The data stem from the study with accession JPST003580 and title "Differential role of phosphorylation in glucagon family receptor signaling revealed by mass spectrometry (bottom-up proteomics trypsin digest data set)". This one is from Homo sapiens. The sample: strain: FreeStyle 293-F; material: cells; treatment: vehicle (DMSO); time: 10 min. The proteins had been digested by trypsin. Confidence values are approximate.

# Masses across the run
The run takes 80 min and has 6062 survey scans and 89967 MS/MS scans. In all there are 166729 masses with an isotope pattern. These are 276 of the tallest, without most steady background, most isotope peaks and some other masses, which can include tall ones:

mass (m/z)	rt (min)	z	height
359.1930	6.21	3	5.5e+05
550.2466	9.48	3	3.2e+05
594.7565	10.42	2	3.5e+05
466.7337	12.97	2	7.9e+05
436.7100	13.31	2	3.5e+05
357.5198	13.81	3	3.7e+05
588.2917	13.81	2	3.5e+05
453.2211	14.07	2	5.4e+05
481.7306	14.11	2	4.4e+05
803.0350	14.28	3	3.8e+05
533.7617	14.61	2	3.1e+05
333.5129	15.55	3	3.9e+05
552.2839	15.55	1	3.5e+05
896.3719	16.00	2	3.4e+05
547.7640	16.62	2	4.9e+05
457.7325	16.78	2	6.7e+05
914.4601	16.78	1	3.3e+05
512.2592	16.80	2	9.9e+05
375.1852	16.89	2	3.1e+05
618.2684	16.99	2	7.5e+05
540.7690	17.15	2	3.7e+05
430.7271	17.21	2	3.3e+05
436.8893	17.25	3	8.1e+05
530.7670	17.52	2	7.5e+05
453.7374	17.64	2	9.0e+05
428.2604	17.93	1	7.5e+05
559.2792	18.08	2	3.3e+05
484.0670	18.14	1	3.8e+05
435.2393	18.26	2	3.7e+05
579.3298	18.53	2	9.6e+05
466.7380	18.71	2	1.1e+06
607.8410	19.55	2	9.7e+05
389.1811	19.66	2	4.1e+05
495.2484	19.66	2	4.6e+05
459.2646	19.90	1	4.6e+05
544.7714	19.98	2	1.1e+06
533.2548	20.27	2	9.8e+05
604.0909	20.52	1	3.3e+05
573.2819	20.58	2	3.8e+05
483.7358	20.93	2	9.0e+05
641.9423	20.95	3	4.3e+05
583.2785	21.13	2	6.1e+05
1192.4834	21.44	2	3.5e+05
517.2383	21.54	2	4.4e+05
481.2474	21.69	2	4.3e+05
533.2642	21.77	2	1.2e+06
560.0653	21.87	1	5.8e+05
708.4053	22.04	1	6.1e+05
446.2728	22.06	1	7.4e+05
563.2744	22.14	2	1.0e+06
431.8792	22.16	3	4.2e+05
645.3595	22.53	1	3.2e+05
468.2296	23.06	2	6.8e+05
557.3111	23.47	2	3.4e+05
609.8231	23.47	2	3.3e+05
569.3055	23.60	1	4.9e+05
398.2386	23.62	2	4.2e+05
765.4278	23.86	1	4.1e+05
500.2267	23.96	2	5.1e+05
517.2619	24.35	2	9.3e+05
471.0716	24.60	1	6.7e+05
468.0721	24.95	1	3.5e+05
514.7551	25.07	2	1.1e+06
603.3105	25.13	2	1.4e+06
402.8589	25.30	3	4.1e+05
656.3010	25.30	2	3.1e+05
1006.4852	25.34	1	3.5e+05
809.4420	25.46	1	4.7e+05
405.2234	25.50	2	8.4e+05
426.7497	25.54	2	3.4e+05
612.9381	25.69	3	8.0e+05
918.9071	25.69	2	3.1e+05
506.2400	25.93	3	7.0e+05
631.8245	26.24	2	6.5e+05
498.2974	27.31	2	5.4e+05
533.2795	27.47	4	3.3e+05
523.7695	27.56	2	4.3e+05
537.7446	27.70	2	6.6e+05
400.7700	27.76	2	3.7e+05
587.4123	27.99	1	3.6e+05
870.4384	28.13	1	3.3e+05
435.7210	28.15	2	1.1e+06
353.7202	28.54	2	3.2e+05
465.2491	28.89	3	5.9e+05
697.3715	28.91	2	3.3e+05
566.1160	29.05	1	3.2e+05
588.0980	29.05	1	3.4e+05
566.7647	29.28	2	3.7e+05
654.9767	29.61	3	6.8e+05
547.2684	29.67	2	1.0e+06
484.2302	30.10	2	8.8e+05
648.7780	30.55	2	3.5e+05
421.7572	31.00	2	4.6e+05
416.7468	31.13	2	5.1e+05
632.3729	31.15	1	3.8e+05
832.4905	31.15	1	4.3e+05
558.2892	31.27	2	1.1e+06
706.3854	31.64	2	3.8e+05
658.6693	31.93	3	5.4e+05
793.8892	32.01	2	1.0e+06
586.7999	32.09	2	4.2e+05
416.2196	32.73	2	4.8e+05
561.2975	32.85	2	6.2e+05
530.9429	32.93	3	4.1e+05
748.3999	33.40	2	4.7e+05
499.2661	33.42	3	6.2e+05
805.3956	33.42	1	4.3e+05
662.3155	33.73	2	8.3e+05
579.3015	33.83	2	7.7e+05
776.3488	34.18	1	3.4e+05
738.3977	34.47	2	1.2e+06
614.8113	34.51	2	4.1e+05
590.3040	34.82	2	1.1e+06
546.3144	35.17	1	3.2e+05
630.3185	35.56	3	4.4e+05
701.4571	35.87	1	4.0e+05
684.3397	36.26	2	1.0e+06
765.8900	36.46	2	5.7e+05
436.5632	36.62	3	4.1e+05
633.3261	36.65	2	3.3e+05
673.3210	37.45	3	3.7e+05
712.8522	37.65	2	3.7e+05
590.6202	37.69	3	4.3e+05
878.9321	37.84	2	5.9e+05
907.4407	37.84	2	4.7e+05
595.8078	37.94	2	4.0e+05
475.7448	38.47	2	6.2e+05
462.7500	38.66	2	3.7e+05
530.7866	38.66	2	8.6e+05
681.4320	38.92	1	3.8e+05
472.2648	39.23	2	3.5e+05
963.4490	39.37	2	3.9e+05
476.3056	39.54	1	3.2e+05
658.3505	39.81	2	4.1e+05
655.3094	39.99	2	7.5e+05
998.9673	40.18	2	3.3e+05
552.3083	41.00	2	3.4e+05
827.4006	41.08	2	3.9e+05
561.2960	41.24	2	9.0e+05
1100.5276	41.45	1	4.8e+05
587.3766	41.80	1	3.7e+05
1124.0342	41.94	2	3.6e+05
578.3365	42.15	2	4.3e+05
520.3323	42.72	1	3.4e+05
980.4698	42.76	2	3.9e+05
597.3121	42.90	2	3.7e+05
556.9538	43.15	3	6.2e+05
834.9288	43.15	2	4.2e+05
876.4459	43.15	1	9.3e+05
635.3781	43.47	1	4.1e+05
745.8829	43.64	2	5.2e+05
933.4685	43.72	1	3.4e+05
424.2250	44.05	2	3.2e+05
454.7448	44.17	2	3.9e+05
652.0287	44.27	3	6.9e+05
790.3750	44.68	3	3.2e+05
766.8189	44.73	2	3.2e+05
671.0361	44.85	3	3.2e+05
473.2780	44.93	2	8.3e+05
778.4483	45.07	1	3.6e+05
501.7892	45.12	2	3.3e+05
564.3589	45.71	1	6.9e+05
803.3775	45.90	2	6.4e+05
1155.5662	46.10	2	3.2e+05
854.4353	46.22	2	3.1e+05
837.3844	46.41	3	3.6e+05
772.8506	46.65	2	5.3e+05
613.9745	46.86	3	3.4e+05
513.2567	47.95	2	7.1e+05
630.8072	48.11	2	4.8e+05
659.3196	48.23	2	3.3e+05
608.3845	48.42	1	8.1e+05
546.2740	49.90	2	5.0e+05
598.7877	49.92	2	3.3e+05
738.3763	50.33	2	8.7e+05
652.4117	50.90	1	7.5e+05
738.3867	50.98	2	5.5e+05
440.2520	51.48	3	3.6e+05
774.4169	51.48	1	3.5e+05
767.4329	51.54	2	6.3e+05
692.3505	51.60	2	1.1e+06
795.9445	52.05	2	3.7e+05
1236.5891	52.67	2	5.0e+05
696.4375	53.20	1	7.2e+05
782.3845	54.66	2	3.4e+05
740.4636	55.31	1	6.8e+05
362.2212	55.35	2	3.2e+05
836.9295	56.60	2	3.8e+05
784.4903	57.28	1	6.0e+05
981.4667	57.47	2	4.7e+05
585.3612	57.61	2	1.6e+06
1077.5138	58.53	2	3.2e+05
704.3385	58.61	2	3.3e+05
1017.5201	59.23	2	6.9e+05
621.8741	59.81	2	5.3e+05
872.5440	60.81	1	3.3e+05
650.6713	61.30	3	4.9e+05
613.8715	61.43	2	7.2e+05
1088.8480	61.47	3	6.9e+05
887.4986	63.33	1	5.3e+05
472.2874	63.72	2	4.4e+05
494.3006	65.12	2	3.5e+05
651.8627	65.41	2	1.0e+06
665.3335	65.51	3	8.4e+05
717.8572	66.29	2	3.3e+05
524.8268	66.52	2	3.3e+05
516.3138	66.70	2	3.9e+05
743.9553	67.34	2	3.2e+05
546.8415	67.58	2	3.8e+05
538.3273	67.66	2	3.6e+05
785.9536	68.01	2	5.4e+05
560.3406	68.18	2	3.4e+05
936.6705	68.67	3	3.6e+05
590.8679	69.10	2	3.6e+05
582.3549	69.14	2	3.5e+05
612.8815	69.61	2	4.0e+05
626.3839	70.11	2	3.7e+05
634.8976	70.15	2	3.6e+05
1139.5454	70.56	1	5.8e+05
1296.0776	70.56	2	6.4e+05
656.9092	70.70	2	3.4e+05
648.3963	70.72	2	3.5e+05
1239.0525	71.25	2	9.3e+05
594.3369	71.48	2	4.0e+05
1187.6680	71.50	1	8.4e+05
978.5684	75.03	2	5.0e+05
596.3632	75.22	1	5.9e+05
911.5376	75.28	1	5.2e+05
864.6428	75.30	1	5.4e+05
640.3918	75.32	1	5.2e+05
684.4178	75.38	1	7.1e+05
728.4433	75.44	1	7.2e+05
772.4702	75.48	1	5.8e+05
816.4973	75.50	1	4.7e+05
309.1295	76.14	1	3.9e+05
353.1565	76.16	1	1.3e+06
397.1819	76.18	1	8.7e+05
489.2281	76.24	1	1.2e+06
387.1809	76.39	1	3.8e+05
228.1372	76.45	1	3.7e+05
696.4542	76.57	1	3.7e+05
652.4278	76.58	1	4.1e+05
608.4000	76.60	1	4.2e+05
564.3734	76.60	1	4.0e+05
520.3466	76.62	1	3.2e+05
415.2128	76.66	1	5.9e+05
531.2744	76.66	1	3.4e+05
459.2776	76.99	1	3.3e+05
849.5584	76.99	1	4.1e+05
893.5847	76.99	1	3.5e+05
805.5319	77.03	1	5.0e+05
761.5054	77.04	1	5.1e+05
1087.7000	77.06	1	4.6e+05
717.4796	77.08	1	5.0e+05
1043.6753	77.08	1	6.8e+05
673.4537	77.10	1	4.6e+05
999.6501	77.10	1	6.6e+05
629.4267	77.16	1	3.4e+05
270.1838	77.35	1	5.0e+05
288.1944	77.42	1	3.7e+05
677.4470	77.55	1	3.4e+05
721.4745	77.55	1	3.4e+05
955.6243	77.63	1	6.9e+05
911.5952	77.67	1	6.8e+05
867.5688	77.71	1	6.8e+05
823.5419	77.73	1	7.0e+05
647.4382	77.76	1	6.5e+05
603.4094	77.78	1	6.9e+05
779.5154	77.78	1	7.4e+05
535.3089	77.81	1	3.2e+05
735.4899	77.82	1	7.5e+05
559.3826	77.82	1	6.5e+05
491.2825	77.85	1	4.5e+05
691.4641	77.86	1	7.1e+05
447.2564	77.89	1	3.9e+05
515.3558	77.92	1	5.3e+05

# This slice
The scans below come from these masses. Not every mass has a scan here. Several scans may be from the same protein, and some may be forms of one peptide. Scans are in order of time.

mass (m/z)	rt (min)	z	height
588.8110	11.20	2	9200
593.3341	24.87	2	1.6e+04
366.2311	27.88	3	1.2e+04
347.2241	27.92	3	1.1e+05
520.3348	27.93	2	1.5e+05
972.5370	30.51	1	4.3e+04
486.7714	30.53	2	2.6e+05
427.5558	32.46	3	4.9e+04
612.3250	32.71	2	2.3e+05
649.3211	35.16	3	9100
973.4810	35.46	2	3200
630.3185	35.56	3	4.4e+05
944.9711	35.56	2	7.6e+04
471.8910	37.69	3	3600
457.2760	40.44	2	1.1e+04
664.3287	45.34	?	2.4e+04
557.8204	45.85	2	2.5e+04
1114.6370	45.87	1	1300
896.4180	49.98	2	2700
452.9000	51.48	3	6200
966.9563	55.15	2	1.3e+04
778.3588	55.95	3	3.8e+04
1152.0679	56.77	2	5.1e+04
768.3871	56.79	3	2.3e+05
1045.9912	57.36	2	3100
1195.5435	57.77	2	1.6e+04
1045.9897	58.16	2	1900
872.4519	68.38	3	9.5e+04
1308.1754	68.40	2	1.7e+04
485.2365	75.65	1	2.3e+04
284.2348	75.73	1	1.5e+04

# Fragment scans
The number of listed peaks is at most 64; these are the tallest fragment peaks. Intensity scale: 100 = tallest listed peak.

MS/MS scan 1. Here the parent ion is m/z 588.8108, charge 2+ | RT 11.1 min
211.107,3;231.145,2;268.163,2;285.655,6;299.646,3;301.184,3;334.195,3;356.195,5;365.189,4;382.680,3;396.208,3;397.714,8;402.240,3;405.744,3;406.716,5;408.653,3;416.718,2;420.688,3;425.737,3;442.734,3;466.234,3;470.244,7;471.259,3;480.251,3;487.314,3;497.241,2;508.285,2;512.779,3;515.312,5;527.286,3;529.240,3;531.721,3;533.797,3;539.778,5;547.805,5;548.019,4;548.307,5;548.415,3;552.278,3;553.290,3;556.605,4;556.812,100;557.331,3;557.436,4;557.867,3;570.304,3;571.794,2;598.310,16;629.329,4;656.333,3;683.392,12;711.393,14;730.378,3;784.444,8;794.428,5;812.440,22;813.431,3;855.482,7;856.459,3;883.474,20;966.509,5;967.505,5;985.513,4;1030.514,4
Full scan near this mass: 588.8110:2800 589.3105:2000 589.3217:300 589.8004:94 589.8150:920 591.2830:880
Top candidate: [+57.0215]-RQQQLTAM[+15.9949]K [0.45]
Source protein: Myosin-9 (MYH9, P35579) (or a close relative), if the peptide is right
Matched peaks: 356.195 [b(5)++] | 365.189 [y(3)] | 397.714 [b(6)-H2O++] | 406.716 [b(6)++] | 466.234 [y(4)] | 470.244 [b(3)] | 471.259 [int. QQLT] | 556.812 [parent-CH4SO++] | 598.310 [b(4)] | 683.392 [a(5)] | 711.393 [b(5)] | 784.444 [a(6)] | 794.428 [b(6)-H2O] | 812.440 [b(6)] | 855.482 [a(7)] | 883.474 [b(7)] | 966.509 [b(8)-CH4SO] | 967.505 [b(8)-CH4SO 13C] | 1030.514 [b(8)]

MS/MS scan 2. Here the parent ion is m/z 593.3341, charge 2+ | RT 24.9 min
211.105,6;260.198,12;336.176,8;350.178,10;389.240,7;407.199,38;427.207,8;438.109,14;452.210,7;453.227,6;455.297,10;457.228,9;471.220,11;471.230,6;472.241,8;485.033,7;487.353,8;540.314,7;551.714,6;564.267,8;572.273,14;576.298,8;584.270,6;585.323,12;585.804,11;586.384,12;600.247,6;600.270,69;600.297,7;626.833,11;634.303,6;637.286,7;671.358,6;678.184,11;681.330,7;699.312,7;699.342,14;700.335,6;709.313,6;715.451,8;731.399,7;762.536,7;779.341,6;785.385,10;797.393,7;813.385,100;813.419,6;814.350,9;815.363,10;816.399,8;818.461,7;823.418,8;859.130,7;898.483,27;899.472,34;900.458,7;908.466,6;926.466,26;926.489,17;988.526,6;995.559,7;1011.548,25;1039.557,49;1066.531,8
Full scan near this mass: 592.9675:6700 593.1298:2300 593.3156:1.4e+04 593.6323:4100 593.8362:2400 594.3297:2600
Top candidate: RE[+57.0215]QEVNILK [0.30]; else [+57.0215]-REQEVNILK [0.20]
Source protein: Myosin-9 (MYH9, P35579), if the peptide is right
Matched peaks under the best match: 260.198 [y(2)] | 350.178 [b(5)++] | 407.199 [b(6)++] | 453.227 [b(3)-H2O] | 471.220 [int. QEVN] | 471.230 [b(3)] | 586.384 [y(5)] | 600.270 [b(4)] | 681.330 [b(5)-H2O] | 699.342 [b(5)] | 785.385 [a(6)] | 813.385 [b(6)] | 908.466 [b(7)-H2O] | 926.466 [b(7)] | 1011.548 [y(8)-H2O] | 1039.557 [b(8)]

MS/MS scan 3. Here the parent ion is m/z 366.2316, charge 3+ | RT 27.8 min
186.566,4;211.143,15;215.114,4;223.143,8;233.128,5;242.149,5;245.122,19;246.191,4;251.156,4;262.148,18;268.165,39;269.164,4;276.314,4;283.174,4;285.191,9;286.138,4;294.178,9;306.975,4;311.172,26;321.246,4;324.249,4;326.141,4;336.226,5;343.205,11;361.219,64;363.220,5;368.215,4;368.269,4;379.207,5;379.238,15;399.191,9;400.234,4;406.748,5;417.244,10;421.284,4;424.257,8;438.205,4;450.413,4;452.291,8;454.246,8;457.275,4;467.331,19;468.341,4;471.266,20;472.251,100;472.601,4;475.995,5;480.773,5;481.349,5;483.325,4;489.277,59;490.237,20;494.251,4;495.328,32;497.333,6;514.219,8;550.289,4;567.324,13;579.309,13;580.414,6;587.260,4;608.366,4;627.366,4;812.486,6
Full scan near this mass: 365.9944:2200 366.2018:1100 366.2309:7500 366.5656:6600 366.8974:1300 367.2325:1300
Top candidate: [+57.0215]-VKPLLQVSR [0.65]; else VK[+57.0215]PLLQVSR [0.05]
Source protein: Myosin-9 (MYH9, P35579), if the peptide is right
Matched peaks under the best match: 211.143 [int. PL] | 242.149 [int. LQ] | 245.122 [y(2)-NH3] | 262.148 [y(2)] | 268.165 [b(2)-NH3] | 285.191 [b(2)] | 343.205 [y(3)-H2O] | 361.219 [y(3)] | 406.748 [y(7)++] | 467.331 [a(4)] | 471.266 [y(4)-H2O] | 472.251 [y(4)-NH3] | 489.277 [y(4)] | 495.328 [b(4)] | 812.486 [y(7)]

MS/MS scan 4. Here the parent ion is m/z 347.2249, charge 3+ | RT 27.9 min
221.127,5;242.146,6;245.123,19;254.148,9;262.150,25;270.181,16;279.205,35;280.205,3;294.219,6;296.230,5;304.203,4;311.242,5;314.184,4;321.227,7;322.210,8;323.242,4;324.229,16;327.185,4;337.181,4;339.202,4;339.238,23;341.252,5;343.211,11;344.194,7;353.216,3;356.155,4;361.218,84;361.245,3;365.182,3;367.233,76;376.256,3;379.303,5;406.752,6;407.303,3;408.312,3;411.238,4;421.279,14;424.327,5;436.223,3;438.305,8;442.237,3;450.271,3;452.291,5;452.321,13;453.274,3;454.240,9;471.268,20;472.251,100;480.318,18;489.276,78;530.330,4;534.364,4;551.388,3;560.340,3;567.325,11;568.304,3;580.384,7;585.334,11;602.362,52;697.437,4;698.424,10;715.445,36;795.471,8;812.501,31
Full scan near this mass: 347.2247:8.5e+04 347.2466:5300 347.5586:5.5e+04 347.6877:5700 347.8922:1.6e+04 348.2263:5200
Top candidate: VKPLLQVSR [0.99]
Source protein: Myosin-9 (MYH9, P35579)
Matched peaks: 245.123 [y(2)-NH3] | 262.150 [y(2)] | 324.229 [int. PLL] | 339.238 [int. KPL] | 343.211 [y(3)-H2O] | 344.194 [y(3)-NH3] | 361.218 [y(3)] | 406.752 [y(7)++] | 421.279 [b(4)-NH3] | 438.305 [b(4)] | 452.321 [int. KPLL] | 471.268 [y(4)-H2O] | 472.251 [y(4)-NH3] | 489.276 [y(4)] | 534.364 [b(5)-NH3] | 551.388 [b(5)] | 585.334 [y(5)-NH3] | 602.362 [y(5)] | 697.437 [y(6)-H2O] | 698.424 [y(6)-NH3] | 715.445 [y(6)] | 795.471 [y(7)-NH3] | 812.501 [y(7)]

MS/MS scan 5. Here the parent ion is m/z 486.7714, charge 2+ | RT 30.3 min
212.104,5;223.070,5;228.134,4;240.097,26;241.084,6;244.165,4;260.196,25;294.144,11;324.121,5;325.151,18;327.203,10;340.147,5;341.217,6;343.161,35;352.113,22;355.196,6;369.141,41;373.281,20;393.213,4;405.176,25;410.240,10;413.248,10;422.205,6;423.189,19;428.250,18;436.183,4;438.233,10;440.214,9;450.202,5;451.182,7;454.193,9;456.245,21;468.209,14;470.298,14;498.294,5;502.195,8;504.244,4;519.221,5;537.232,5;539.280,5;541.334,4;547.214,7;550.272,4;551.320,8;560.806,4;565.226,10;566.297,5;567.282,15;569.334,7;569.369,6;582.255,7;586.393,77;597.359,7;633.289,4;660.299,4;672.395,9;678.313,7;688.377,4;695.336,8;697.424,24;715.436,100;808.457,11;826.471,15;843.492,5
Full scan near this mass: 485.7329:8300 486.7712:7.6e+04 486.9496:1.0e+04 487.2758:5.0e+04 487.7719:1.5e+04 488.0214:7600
Top candidate: EQEVNILK [0.99]
Source protein: Myosin-9 (MYH9, P35579)
Matched peaks: 228.134 [int. NI] | 240.097 [b(2)-H2O] | 241.084 [b(2)-NH3] | 244.165 [y(4)++] | 260.196 [y(2)] | 325.151 [int. EVN-H2O] | 327.203 [int. VNI] | 341.217 [int. NIL] | 343.161 [int. EVN] | 369.141 [b(3)-H2O] | 373.281 [y(3)] | 413.248 [y(7)-H2O++] | 456.245 [int. EVNI] | 468.209 [b(4)-H2O] | 470.298 [y(4)-NH3] | 569.369 [y(5)-NH3] | 582.255 [b(5)-H2O] | 586.393 [y(5)] | 695.336 [b(6)-H2O] | 697.424 [y(6)-H2O] | 715.436 [y(6)] | 826.471 [y(7)-NH3] | 843.492 [y(7)]

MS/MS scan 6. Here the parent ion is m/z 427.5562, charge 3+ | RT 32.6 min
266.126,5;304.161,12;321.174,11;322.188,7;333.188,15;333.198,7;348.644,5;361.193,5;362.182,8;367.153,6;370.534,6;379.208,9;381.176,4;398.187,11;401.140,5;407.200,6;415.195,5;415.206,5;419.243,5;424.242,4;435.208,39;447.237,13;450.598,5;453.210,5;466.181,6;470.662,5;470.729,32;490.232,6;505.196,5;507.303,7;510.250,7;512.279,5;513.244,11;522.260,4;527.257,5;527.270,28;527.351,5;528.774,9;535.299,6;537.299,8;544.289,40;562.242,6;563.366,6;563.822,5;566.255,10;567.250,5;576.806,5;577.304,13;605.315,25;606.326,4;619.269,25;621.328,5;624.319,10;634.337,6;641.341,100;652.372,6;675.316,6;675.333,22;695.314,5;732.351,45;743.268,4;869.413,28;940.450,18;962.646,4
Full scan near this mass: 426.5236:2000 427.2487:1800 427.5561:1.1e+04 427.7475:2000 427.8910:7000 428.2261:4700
Top candidate: AGVLAHLE[+57.0215]EER [0.35]; else AGVLAHLEE[+57.0215]ER [0.25]; else AGVLAH[+57.0215]LEEER [0.10]
Source protein: Myosin-9 (MYH9, P35579) (or a close relative), if the peptide is right
Matched peaks under the best match: 304.161 [y(2)] | 322.188 [int. LAH] | 415.195 [y(3)-H2O] | 435.208 [y(6)++] | 470.729 [y(7)++] | 527.270 [y(8)++] | 566.255 [int. HLE[+57.0215]E] | 576.806 [y(9)++] | 605.315 [y(10)++] | 619.269 [y(4)] | 732.351 [y(5)] | 869.413 [y(6)] | 940.450 [y(7)]

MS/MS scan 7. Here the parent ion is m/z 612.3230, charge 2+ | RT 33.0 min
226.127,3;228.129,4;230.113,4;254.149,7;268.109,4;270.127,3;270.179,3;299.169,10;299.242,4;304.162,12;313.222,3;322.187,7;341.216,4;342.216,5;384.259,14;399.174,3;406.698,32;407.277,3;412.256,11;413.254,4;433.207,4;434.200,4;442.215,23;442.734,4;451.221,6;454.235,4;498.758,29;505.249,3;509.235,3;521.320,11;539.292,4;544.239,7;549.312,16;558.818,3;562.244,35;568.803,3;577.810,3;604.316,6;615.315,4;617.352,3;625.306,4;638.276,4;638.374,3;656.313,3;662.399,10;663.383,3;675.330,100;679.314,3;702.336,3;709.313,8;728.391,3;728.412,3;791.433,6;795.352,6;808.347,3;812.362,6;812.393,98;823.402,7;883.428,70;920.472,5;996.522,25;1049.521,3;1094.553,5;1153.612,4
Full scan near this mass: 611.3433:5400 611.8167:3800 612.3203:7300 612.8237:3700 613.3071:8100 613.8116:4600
Top candidate: AGVLAHLEEER [0.99]
Source protein: Myosin-9 (MYH9, P35579) (or a close relative)
Matched peaks: 270.179 [int. GVL] | 304.162 [y(2)] | 313.222 [a(4)] | 322.187 [int. LAH] | 341.216 [b(4)] | 384.259 [a(5)] | 406.698 [y(6)++] | 412.256 [b(5)] | 433.207 [y(3)] | 442.215 [y(7)++] | 498.758 [y(8)++] | 509.235 [int. HLEE] | 521.320 [a(6)] | 539.292 [y(9)-H2O++] | 544.239 [y(4)-H2O] | 549.312 [b(6)] | 562.244 [y(4)] | 662.399 [b(7)] | 675.330 [y(5)] | 791.433 [b(8)] | 795.352 [y(6)-NH3] | 812.393 [y(6)] | 883.428 [y(7)] | 920.472 [b(9)] | 996.522 [y(8)] | 1049.521 [b(10)]

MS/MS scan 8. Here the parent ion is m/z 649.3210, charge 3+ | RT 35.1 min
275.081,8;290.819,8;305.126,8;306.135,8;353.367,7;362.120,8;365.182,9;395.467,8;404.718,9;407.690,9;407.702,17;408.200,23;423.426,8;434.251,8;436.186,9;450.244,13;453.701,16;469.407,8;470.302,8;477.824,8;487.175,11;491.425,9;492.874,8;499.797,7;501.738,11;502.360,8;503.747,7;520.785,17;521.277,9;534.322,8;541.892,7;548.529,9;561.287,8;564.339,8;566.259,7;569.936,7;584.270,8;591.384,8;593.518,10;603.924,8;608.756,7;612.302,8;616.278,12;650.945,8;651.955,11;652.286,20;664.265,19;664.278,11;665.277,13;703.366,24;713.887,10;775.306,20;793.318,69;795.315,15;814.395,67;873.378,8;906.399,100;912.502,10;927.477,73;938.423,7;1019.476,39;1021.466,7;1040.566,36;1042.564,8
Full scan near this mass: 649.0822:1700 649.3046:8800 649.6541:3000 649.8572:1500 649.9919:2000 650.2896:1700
Top candidate: KLEEE[+57.0215]QIILEDQNC[+57.0215]K [0.10]; else KLEE[+57.0215]EQIILEDQNC[+57.0215]K [0.10]; else KLE[+57.0215]EEQIILEDQNC[+57.0215]K [0.10]; else [+57.0215]-KLEEEQIILEDQNC[+57.0215]K [0.05]
Source protein: Myosin-9 (MYH9, P35579), if the peptide is right
Matched peaks under the best match: 275.081 [int. NC[+57.0215]] | 407.702 [b(6)++] | 453.701 [y(7)++] | 487.175 [int. EDQN] | 501.738 [y(8)-NH3++] | 520.785 [b(8)++] | 664.278 [y(5)] | 775.306 [y(6)-H2O] | 793.318 [y(6)] | 814.395 [b(6)] | 906.399 [y(7)] | 927.477 [b(7)] | 1019.476 [y(8)] | 1040.566 [b(8)]

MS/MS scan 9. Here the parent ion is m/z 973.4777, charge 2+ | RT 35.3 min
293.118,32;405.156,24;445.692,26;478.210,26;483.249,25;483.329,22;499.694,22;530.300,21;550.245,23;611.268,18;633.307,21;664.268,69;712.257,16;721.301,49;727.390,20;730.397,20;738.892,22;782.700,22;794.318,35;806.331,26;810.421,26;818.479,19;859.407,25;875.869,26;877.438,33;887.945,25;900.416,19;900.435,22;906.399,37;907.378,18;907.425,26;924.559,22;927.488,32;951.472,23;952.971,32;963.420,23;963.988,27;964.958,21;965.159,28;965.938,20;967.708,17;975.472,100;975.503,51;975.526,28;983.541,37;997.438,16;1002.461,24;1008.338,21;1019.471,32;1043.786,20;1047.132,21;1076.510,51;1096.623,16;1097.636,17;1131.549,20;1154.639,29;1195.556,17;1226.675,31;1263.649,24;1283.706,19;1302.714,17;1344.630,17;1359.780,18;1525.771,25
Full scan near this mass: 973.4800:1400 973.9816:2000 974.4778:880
Top candidate: KLEEEQIILE[+57.0215]DQNC[+57.0215]K [0.25]; else KLEEEQIILED[+57.0215]QNC[+57.0215]K [0.10]
Source protein: Myosin-9 (MYH9, P35579), if the peptide is right
Matched peaks under the best match: 483.249 [b(4)-NH3] | 664.268 [y(5)] | 900.435 [b(14)++] | 963.420 [y(7)] | 964.958 [parent-NH3++] | 983.541 [b(8)] | 1076.510 [y(8)] | 1096.623 [b(9)] | 1525.771 [b(12)]

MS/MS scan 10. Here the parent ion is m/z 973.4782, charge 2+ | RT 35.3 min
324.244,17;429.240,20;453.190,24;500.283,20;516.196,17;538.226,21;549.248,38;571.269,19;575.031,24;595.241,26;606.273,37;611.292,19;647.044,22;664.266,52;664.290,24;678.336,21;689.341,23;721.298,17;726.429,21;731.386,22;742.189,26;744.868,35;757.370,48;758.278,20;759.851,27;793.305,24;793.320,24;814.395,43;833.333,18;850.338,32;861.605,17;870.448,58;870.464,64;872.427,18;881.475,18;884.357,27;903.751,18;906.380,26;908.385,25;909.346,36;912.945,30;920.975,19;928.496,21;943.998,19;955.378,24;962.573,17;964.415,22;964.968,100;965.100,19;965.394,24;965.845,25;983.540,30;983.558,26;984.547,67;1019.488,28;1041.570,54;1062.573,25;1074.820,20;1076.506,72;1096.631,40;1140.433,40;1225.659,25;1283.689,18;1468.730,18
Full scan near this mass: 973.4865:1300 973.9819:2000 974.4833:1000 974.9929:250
Top candidate: unknown

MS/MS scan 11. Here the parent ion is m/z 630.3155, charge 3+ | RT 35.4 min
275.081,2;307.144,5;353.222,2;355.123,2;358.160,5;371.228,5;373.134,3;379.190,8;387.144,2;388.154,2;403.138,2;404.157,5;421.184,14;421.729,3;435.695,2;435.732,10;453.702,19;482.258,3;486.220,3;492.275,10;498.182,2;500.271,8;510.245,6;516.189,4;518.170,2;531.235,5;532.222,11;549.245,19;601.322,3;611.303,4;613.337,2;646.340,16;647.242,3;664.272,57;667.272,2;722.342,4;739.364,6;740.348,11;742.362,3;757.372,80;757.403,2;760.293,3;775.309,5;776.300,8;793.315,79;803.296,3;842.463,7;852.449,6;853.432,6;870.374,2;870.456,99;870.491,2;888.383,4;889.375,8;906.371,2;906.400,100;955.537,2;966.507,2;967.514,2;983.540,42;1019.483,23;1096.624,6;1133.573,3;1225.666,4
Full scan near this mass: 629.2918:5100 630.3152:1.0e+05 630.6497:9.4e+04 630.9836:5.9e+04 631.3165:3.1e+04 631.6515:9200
Top candidate: KLEEEQIILEDQNC[+57.0215]K [0.99]
Source protein: Myosin-9 (MYH9, P35579)
Matched peaks: 275.081 [int. NC[+57.0215]] | 307.144 [y(2)] | 353.222 [b(3)-H2O] | 355.123 [int. EDQ-H2O] | 358.160 [int. LED] | 371.228 [b(3)] | 373.134 [int. EDQ] | 379.190 [b(6)++] | 388.154 [y(6)-H2O++] | 403.138 [int. QNC[+57.0215]] | 404.157 [y(3)-NH3] | 421.184 [y(3)] | 435.732 [b(7)++] | 453.702 [y(7)++] | 482.258 [b(4)-H2O] | 486.220 [int. LEDQ] | 492.275 [b(8)++] | 500.271 [b(4)] | 510.245 [y(8)++] | 531.235 [y(4)-H2O] | 532.222 [y(4)-NH3] | 549.245 [y(4)] | 611.303 [b(5)-H2O] | 613.337 [b(10)++] | 647.242 [y(5)-NH3] | 664.272 [y(5)] | 739.364 [b(6)-H2O] | 740.348 [b(6)-NH3] | 757.372 [b(6)] | 775.309 [y(6)-H2O] | 793.315 [y(6)] | 842.463 [a(7)] | 852.449 [b(7)-H2O] | 853.432 [b(7)-NH3] | 870.456 [b(7)] | 888.383 [y(7)-H2O] | 889.375 [y(7)-NH3] | 906.400 [y(7)] | 966.507 [b(8)-NH3] | 967.514 [b(8)-NH3 13C] | 983.540 [b(8)] | 1019.483 [y(8)] | 1096.624 [b(9)] | 1225.666 [b(10)]

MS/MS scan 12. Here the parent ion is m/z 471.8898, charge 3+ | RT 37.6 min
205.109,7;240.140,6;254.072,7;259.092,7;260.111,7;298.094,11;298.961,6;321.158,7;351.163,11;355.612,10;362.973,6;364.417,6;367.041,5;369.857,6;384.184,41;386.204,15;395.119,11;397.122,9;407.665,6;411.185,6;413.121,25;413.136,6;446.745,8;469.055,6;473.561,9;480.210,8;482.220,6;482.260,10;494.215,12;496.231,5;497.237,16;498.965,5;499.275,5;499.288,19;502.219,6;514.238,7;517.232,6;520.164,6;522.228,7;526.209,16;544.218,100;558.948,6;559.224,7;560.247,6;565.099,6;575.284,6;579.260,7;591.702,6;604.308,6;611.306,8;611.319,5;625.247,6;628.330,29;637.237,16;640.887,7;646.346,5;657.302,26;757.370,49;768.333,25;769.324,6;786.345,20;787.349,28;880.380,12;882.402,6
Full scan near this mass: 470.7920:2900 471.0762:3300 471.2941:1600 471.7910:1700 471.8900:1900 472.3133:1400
Top candidate: KQELEEIC[+57.0215]HDL [0.90]
Source protein: Myosin-9 (MYH9, P35579)
Matched peaks: 259.092 [int. EE] | 298.094 [int. C[+57.0215]H] | 384.184 [y(3)] | 386.204 [b(3)] | 413.121 [int. C[+57.0215]HD] | 482.260 [b(4)-NH3] | 499.288 [b(4)] | 526.209 [y(4)-H2O] | 544.218 [y(4)] | 579.260 [y(9)++] | 611.306 [b(5)-NH3] | 628.330 [b(5)] | 657.302 [y(5)] | 757.370 [b(6)] | 768.333 [y(6)-H2O] | 786.345 [y(6)]

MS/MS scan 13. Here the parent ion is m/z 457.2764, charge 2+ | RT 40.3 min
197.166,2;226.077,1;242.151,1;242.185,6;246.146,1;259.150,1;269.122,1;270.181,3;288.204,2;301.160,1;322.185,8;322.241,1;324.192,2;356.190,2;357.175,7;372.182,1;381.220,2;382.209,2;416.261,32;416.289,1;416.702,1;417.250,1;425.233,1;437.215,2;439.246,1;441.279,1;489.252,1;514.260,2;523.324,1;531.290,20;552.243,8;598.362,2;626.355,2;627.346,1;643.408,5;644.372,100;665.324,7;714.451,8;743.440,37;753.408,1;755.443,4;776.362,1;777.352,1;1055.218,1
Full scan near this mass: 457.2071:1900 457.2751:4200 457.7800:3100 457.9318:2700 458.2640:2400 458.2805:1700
Top candidate: [+57.0215]-LVLDQLR [0.85]
Source protein: Myosin-9 (MYH9, P35579) (or a close relative)
Matched peaks: 242.151 [int. QL] | 242.185 [a(2)] | 270.181 [b(2)] | 288.204 [y(2)] | 357.175 [int. LDQ] | 416.261 [y(3)] | 514.260 [y(4)-NH3] | 531.290 [y(4)] | 626.355 [b(5)] | 627.346 [y(5)-NH3] | 644.372 [y(5)] | 743.440 [y(6)]

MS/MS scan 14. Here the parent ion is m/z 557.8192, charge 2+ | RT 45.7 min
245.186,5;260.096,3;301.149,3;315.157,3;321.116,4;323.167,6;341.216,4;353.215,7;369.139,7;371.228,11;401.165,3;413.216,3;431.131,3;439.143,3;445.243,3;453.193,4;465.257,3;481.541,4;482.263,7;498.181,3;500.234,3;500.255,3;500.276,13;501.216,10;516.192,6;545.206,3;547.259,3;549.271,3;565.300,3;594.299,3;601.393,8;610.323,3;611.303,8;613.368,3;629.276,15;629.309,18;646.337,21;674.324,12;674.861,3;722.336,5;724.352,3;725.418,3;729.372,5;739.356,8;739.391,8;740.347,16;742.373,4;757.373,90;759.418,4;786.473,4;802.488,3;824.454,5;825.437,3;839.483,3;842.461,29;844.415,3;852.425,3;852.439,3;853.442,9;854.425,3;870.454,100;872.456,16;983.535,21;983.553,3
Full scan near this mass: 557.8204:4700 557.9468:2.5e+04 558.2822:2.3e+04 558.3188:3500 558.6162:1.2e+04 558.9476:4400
Relative to scan 11, the neutral mass is about 774.30 Da lighter. Recurring here: that scan's b(3), b(4), b(6), b(7) and b(8). Shifted by that mass: that scan's y(8) to 245.186 (y(2) here).
Top candidate: KLEEEQIIL [0.99]
Source protein: Myosin-9 (MYH9, P35579)
Matched peaks: 245.186 [y(2)] | 315.157 [b(5)++] | 353.215 [b(3)-H2O] | 371.228 [b(3)] | 482.263 [b(4)-H2O] | 500.234 [int. EEQI] | 500.276 [b(4)] | 501.216 [int. LEEE] | 516.192 [int. EEEQ] | 611.303 [b(5)-H2O] | 629.309 [b(5)] | 729.372 [a(6)] | 739.356 [b(6)-H2O] | 740.347 [b(6)-NH3] | 757.373 [b(6)] | 842.461 [a(7)] | 852.439 [b(7)-H2O] | 853.442 [b(7)-NH3] | 870.454 [b(7)] | 983.535 [b(8)]

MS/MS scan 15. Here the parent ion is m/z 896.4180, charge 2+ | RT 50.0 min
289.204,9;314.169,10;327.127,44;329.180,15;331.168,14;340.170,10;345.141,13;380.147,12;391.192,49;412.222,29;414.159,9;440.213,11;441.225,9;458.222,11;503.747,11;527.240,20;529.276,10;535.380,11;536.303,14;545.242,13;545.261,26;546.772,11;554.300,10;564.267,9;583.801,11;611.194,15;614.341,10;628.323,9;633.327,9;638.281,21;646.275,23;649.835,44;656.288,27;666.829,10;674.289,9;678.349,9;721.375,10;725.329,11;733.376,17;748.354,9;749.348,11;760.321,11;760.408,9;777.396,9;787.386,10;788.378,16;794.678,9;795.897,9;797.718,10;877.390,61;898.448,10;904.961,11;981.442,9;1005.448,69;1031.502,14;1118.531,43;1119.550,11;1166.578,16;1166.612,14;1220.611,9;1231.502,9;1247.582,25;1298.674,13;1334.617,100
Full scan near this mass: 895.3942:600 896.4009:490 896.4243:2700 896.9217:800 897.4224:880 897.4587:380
Top candidate: ESQISELQEDLESER [0.99]
Source protein: Myosin-9 (MYH9, P35579)
Matched peaks: 327.127 [b(3)-H2O] | 329.180 [int. SQI] | 345.141 [b(3)] | 391.192 [y(3)] | 440.213 [b(4)-H2O] | 458.222 [b(4)] | 527.240 [b(5)-H2O] | 545.261 [b(5)] | 633.327 [y(5)] | 656.288 [b(6)-H2O] | 674.289 [b(6)] | 748.354 [y(6)] | 787.386 [b(7)] | 788.378 [y(13)++] | 877.390 [y(7)] | 1005.448 [y(8)] | 1118.531 [y(9)] | 1247.582 [y(10)] | 1334.617 [y(11)]

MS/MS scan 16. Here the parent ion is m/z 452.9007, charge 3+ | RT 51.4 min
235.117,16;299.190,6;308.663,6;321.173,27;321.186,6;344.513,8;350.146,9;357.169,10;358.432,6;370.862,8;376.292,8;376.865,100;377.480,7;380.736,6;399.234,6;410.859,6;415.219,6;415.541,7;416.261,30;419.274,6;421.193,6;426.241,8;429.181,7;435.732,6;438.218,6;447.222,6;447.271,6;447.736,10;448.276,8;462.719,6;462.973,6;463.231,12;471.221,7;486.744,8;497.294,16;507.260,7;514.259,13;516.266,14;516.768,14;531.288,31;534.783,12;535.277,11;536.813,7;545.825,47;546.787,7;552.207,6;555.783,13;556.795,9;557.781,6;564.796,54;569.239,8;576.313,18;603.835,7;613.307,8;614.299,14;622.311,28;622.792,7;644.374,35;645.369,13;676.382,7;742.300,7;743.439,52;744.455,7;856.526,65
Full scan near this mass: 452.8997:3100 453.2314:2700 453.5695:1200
Relative to scan 13, this peptide measures about 443.14 Da heavier. Shared peaks include scan 13's y(3), y(4), y(5) and y(6).
Top candidate: LDPHLVLDQLR and a calcium ion in place of two protons (+37.947 Da), position not fixed by the fragments [0.90]
Source protein: Myosin-9 (MYH9, P35579) (or a close relative)
Matched peaks: 357.169 [b(6)++] | 399.234 [y(3)-NH3] | 416.261 [y(3)] | 447.222 [parent-NH3+++] | 447.271 [int. PHLV] | 471.221 [b(8)++] | 497.294 [y(8)++] | 514.259 [y(4)-NH3] | 531.288 [y(4)] | 536.813 [y(9)-H2O++] | 545.825 [y(9)++] | 613.307 [y(10)-H2O++] | 622.311 [y(10)++] | 644.374 [y(5)] | 743.439 [y(6)] | 856.526 [y(7)]

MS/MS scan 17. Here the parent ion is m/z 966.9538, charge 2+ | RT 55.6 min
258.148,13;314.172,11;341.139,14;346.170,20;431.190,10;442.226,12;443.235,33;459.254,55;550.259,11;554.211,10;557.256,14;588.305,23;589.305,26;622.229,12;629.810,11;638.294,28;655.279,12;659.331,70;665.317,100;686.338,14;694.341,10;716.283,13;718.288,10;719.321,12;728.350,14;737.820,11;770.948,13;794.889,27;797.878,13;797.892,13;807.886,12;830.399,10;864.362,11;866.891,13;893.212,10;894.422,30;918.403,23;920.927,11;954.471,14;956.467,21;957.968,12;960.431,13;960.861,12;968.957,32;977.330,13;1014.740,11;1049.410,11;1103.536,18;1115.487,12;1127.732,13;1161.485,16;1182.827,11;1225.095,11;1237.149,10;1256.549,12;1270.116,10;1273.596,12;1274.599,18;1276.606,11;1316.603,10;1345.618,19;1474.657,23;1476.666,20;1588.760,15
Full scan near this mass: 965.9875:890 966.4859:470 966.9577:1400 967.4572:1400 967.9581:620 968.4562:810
Top candidate: LEGDSTDLSDQIAELQAQ [0.90]
Source protein: Myosin-9 (MYH9, P35579)
Matched peaks: 314.172 [int. IAE] | 346.170 [y(3)] | 442.226 [y(4)-NH3] | 459.254 [y(4)] | 588.305 [y(5)] | 659.331 [y(6)] | 718.288 [b(7)] | 918.403 [b(9)] | 957.968 [parent-H2O++] | 1161.485 [b(11)] | 1256.549 [b(12)-H2O] | 1274.599 [b(12)] | 1345.618 [b(13)] | 1474.657 [b(14)]

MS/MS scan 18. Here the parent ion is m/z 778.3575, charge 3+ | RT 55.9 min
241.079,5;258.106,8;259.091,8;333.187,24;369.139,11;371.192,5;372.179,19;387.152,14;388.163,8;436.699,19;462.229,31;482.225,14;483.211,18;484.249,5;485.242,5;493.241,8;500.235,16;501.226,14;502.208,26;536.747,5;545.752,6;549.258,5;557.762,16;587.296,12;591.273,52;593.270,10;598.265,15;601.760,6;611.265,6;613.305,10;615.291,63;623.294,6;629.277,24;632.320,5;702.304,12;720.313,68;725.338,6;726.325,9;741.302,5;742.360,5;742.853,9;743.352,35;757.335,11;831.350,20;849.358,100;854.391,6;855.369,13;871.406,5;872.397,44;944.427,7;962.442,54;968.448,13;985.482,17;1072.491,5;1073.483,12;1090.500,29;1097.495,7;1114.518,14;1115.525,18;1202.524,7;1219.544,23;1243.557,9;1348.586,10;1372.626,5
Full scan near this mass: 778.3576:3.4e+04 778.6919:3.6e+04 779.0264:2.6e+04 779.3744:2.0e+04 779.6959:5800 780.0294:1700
Top candidate: MQQNIQELEEQLEEEESAR [0.99]
Source protein: Myosin-9 (MYH9, P35579)
Matched peaks: 258.106 [int. QE] | 259.091 [int. EE] | 333.187 [y(3)] | 369.139 [int. EEQ-H2O] | 371.192 [int. IQE] | 372.179 [int. ELE] | 387.152 [int. EEQ] | 388.163 [b(3)] | 462.229 [y(4)] | 484.249 [int. QQNI] | 500.235 [int. QELE] | 502.208 [b(4)] | 536.747 [y(9)-H2O++] | 545.752 [y(9)++] | 587.296 [a(5)] | 591.273 [y(5)] | 598.265 [b(5)-NH3] | 601.760 [y(10)-NH3++] | 615.291 [b(5)] | 702.304 [y(6)-H2O] | 720.313 [y(6)] | 725.338 [b(6)-H2O] | 726.325 [b(6)-NH3] | 743.352 [b(6)] | 831.350 [y(7)-H2O] | 849.358 [y(7)] | 854.391 [b(7)-H2O] | 855.369 [b(7)-NH3] | 872.397 [b(7)] | 944.427 [y(8)-H2O] | 962.442 [y(8)] | 968.448 [b(8)-NH3] | 985.482 [b(8)] | 1072.491 [y(9)-H2O] | 1073.483 [y(9)-NH3] | 1090.500 [y(9)] | 1097.495 [b(9)-NH3] | 1114.518 [b(9)] | 1115.525 [b(9) 13C] | 1202.524 [y(10)-NH3] | 1219.544 [y(10)] | 1243.557 [b(10)] | 1348.586 [y(11)]

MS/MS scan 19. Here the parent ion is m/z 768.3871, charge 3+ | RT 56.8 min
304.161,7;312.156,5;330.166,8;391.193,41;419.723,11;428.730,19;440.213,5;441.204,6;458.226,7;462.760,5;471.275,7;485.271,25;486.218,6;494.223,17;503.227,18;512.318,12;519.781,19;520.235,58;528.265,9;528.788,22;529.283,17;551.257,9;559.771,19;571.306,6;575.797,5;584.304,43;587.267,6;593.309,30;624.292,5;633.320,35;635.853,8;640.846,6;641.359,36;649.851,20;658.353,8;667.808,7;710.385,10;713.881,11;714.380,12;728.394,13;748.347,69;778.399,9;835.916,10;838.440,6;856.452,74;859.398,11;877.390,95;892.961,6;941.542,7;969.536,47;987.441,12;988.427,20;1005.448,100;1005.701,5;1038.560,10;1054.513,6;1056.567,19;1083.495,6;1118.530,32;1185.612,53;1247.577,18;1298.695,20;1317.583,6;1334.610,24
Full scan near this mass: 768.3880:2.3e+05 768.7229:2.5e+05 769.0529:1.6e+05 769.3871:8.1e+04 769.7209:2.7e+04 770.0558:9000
Against scan 15, this peptide measures about 511.32 Da heavier. Shared peaks include that scan's y(3), y(5), y(6), y(7), y(8), y(9), y(10) and y(11). Moved by the same mass: that scan's b(3) to 856.452 (b(7) here), b(4) to 969.536 (b(8) here), b(5) to 1056.567 (b(9) here), b(6) to 1185.612 (b(10) here), b(7) to 1298.695 (b(11) here).
Top candidate: IRELESQISELQEDLESER [0.99]
Source protein: Myosin-9 (MYH9, P35579)
Matched peaks: 304.161 [y(2)] | 312.156 [int. LES-H2O] | 330.166 [int. LES] | 391.193 [y(3)] | 419.723 [b(7)-H2O++] | 428.730 [b(7)++] | 458.226 [int. LESQ] | 485.271 [b(8)++] | 486.218 [int. LQED] | 494.223 [y(8)-H2O++] | 503.227 [y(8)++] | 512.318 [b(4)] | 519.781 [b(9)-H2O++] | 520.235 [y(4)] | 528.788 [b(9)++] | 551.257 [y(9)-NH3++] | 559.771 [y(9)++] | 584.304 [b(10)-H2O++] | 593.309 [b(10)++] | 624.292 [y(10)++] | 633.320 [y(5)] | 640.846 [b(11)-H2O++] | 641.359 [b(5)] | 649.851 [b(11)++] | 667.808 [y(11)++] | 710.385 [b(6)-H2O] | 713.881 [b(12)++] | 714.380 [b(12)++ 13C] | 728.394 [b(6)] | 748.347 [y(6)] | 778.399 [b(13)++] | 835.916 [b(14)++] | 838.440 [b(7)-H2O] | 856.452 [b(7)] | 877.390 [y(7)] | 941.542 [a(8)] | 969.536 [b(8)] | 987.441 [y(8)-H2O] | 988.427 [y(8)-NH3] | 1005.448 [y(8)] | 1038.560 [b(9)-H2O] | 1056.567 [b(9)] | 1118.530 [y(9)] | 1185.612 [b(10)] | 1247.577 [y(10)] | 1298.695 [b(11)] | 1317.583 [y(11)-NH3] | 1334.610 [y(11)]

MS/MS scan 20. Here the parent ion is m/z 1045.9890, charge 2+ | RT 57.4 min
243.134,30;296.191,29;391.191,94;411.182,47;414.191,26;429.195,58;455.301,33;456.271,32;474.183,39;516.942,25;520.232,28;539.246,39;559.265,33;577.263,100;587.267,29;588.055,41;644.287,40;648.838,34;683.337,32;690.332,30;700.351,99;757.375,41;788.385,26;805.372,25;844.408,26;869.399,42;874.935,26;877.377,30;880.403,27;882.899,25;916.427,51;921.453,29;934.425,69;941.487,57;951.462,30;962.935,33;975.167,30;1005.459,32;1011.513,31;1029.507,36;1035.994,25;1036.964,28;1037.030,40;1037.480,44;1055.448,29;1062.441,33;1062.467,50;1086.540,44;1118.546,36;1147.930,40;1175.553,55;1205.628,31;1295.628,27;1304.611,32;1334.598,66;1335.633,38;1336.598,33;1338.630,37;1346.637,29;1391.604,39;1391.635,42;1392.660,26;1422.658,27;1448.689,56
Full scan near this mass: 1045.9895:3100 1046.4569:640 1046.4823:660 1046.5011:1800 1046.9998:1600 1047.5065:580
Top candidate: ELESQISELQEDLE[+57.0215]SER [0.65]; else ELESQISELQED[+57.0215]LESER [0.05]
Source protein: Myosin-9 (MYH9, P35579), if the peptide is right
Matched peaks under the best match: 243.134 [b(2)] | 391.191 [y(3)] | 577.263 [y(4)] | 587.267 [b(5)] | 644.287 [y(10)-NH3++] | 683.337 [b(6)-NH3] | 690.332 [y(5)] | 700.351 [b(6)] | 805.372 [y(6)] | 916.427 [b(8)] | 934.425 [y(7)] | 1011.513 [b(9)-H2O] | 1029.507 [b(9)] | 1037.480 [parent-NH3++] | 1062.467 [y(8)] | 1175.553 [y(9)] | 1304.611 [y(10)] | 1391.635 [y(11)]

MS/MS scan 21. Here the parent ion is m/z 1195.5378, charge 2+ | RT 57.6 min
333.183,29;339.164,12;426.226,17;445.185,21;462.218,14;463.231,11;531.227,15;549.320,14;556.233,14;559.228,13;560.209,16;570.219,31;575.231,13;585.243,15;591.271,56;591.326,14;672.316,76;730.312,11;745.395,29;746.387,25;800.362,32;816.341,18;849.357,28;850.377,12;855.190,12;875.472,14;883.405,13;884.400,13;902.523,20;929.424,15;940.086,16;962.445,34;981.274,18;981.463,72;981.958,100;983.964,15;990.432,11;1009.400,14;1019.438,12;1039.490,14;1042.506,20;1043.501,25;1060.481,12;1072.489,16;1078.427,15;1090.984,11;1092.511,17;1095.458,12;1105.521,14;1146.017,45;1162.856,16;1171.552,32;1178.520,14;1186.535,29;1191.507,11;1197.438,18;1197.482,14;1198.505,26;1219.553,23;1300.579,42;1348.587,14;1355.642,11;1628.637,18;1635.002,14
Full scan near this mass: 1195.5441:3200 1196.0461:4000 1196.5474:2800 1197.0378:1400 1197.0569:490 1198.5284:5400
Compared with scan 18, the neutral mass is about 57.01 Da heavier. The peaks in common include that scan's y(3), y(5), y(7), y(8), y(10) and y(11). Shifted by that mass: that scan's b(3) to 445.185, b(4) to 559.228, b(5) to 672.316, b(6) to 800.362, b(7) to 929.424.
Top candidate: [+57.0215]-MQQNIQELEEQLEEEESAR [0.75]
Source protein: Myosin-9 (MYH9, P35579), if the peptide is right
Matched peaks: 333.183 [y(3)] | 445.185 [b(3)] | 559.228 [b(4)] | 591.271 [y(5)] | 672.316 [b(5)] | 800.362 [b(6)] | 849.357 [y(7)] | 929.424 [b(7)] | 962.445 [y(8)] | 1042.506 [b(8)] | 1043.501 [b(8) 13C] | 1072.489 [y(9)-H2O] | 1092.511 [y(18)-H2O++] | 1171.552 [b(9)] | 1186.535 [parent-H2O++] | 1219.553 [y(10)] | 1300.579 [b(10)] | 1348.587 [y(11)]

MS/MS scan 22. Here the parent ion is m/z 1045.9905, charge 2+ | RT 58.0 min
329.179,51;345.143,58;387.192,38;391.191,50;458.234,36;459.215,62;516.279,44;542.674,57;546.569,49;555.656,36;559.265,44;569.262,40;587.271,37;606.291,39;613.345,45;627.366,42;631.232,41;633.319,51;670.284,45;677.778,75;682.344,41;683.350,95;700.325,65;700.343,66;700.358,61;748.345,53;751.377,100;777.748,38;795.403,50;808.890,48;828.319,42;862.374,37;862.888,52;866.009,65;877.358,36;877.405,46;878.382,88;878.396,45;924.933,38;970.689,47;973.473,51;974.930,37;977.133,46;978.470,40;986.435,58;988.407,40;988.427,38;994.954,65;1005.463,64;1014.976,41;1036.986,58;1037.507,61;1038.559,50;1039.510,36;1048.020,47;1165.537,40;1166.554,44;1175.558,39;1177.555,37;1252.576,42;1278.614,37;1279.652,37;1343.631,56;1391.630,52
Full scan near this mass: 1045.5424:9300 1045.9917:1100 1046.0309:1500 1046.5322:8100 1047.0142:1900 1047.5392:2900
Top candidate: ELESQISE[+57.0215]LQEDLESER [0.35]
Source protein: Myosin-9 (MYH9, P35579), if the peptide is right
Matched peaks: 345.143 [int. ESQ] | 387.192 [int. ISE[+57.0215]] | 391.191 [y(3)] | 459.215 [b(4)] | 569.262 [b(5)-H2O] | 587.271 [b(5)] | 633.319 [y(5)] | 682.344 [b(6)-H2O] | 700.358 [b(6)] | 748.345 [y(6)] | 877.405 [y(7)] | 924.933 [y(15)++] | 973.473 [b(8)] | 988.427 [y(8)-NH3] | 1005.463 [y(8)] | 1036.986 [parent-H2O++] | 1343.631 [b(11)] | 1391.630 [y(11)]

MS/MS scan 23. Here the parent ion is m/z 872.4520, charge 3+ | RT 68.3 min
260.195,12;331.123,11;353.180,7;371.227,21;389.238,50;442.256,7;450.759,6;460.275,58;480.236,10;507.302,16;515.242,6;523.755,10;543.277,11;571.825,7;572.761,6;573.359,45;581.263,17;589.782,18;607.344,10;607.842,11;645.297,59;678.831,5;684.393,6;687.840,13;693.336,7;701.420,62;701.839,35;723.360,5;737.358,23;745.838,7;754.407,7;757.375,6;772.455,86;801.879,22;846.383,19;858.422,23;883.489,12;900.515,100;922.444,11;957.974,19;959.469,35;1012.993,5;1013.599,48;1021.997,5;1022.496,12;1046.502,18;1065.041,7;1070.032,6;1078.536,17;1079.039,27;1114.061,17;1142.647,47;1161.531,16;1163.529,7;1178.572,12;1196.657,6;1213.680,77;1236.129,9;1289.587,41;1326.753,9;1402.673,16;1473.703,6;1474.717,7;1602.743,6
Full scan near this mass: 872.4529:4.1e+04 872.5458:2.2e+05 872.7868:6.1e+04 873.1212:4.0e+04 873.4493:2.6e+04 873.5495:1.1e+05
Top candidate: KLEGDSTDLSDQIAELQAQIAELK [0.99]
Source protein: Myosin-9 (MYH9, P35579)
Matched peaks: 260.195 [y(2)] | 331.123 [int. SDQ] | 371.227 [b(3)] | 389.238 [y(3)] | 450.759 [y(8)++] | 460.275 [y(4)] | 480.236 [b(9)++] | 507.302 [y(9)++] | 515.242 [b(10)-NH3++] | 523.755 [b(10)++] | 543.277 [b(5)] | 571.825 [y(10)++] | 572.761 [b(11)-NH3++] | 573.359 [y(5)] | 581.263 [b(11)++] | 607.344 [y(11)++] | 607.842 [y(11)++ 13C] | 645.297 [b(12)++] | 684.393 [y(6)-NH3] | 701.420 [y(6)] | 701.839 [b(13)++] | 737.358 [b(14)++] | 772.455 [y(7)] | 801.879 [b(15)++] | 846.383 [b(8)] | 858.422 [b(16)++] | 883.489 [y(8)-NH3] | 900.515 [y(8)] | 922.444 [b(17)++] | 957.974 [b(18)++] | 959.469 [b(9)] | 1012.993 [b(19)-H2O++] | 1013.599 [y(9)] | 1021.997 [b(19)++] | 1046.502 [b(10)] | 1070.032 [b(20)-NH3++] | 1078.536 [b(20)++] | 1079.039 [b(20)++ 13C] | 1114.061 [b(21)++] | 1142.647 [y(10)] | 1161.531 [b(11)] | 1178.572 [b(22)++] | 1196.657 [y(11)-NH3] | 1213.680 [y(11)] | 1289.587 [b(12)] | 1326.753 [y(12)] | 1402.673 [b(13)] | 1473.703 [b(14)] | 1474.717 [b(14) 13C] | 1602.743 [b(15)]

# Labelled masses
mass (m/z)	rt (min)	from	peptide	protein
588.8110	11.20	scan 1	[+57.0215]-RQQQLTAM[+15.9949]K (only a guess)	MYH9 (or a close relative), if the peptide is right
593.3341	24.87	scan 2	RE[+57.0215]QEVNILK (only a guess)	MYH9, if the peptide is right
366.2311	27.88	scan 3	[+57.0215]-VKPLLQVSR (uncertain)	MYH9, if the peptide is right
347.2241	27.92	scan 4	VKPLLQVSR	MYH9
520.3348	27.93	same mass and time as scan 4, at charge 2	VKPLLQVSR	MYH9
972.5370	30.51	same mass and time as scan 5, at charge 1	EQEVNILK	MYH9
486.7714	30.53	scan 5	EQEVNILK	MYH9
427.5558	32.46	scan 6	AGVLAHLE[+57.0215]EER (only a guess)	MYH9 (or a close relative), if the peptide is right
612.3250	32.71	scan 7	AGVLAHLEEER	MYH9 (or a close relative)
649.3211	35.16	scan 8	KLEEE[+57.0215]QIILEDQNC[+57.0215]K (only a guess)	MYH9, if the peptide is right
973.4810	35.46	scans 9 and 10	KLEEEQIILE[+57.0215]DQNC[+57.0215]K (only a guess)	MYH9, if the peptide is right
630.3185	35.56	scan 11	KLEEEQIILEDQNC[+57.0215]K	MYH9
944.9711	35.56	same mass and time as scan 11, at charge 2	KLEEEQIILEDQNC[+57.0215]K	MYH9
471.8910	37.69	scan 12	KQELEEIC[+57.0215]HDL	MYH9
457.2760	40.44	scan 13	[+57.0215]-LVLDQLR	MYH9 (or a close relative)
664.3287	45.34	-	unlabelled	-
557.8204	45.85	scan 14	KLEEEQIIL	MYH9
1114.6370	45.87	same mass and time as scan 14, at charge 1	KLEEEQIIL	MYH9
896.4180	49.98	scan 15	ESQISELQEDLESER	MYH9
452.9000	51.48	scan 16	LDPHLVLDQLR plus a calcium ion in place of two protons (+37.947 Da), site not determined	MYH9 (or a close relative)
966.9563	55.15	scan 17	LEGDSTDLSDQIAELQAQ	MYH9
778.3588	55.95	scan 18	MQQNIQELEEQLEEEESAR	MYH9
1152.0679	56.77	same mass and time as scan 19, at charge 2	IRELESQISELQEDLESER	MYH9
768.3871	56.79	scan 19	IRELESQISELQEDLESER	MYH9
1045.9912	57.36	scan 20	ELESQISELQEDLE[+57.0215]SER (uncertain)	MYH9, if the peptide is right
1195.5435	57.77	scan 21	[+57.0215]-MQQNIQELEEQLEEEESAR (uncertain)	MYH9, if the peptide is right
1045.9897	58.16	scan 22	ELESQISE[+57.0215]LQEDLESER (only a guess)	MYH9, if the peptide is right
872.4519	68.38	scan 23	KLEGDSTDLSDQIAELQAQIAELK	MYH9
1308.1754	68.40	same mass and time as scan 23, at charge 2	KLEGDSTDLSDQIAELQAQIAELK	MYH9
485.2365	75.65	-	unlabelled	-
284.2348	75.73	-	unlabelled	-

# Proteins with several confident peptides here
- Scans 4, 5, 7, 11, 12, 13, 14, 15, 16, 17, 18, 19 and 23: 13 peptides of Myosin-9 (MYH9, P35579). These scans cover residues 683-693, 765-775, 834-842, 910-920, 941-959, 975-989, 1052-1075, 1106-1124 and 1166-1173 of its 1960 residues. 3 of the peptides could also come from a close relative. Scans 1, 2, 3, 6, 8, 9, 20, 21 and 22 may belong here too.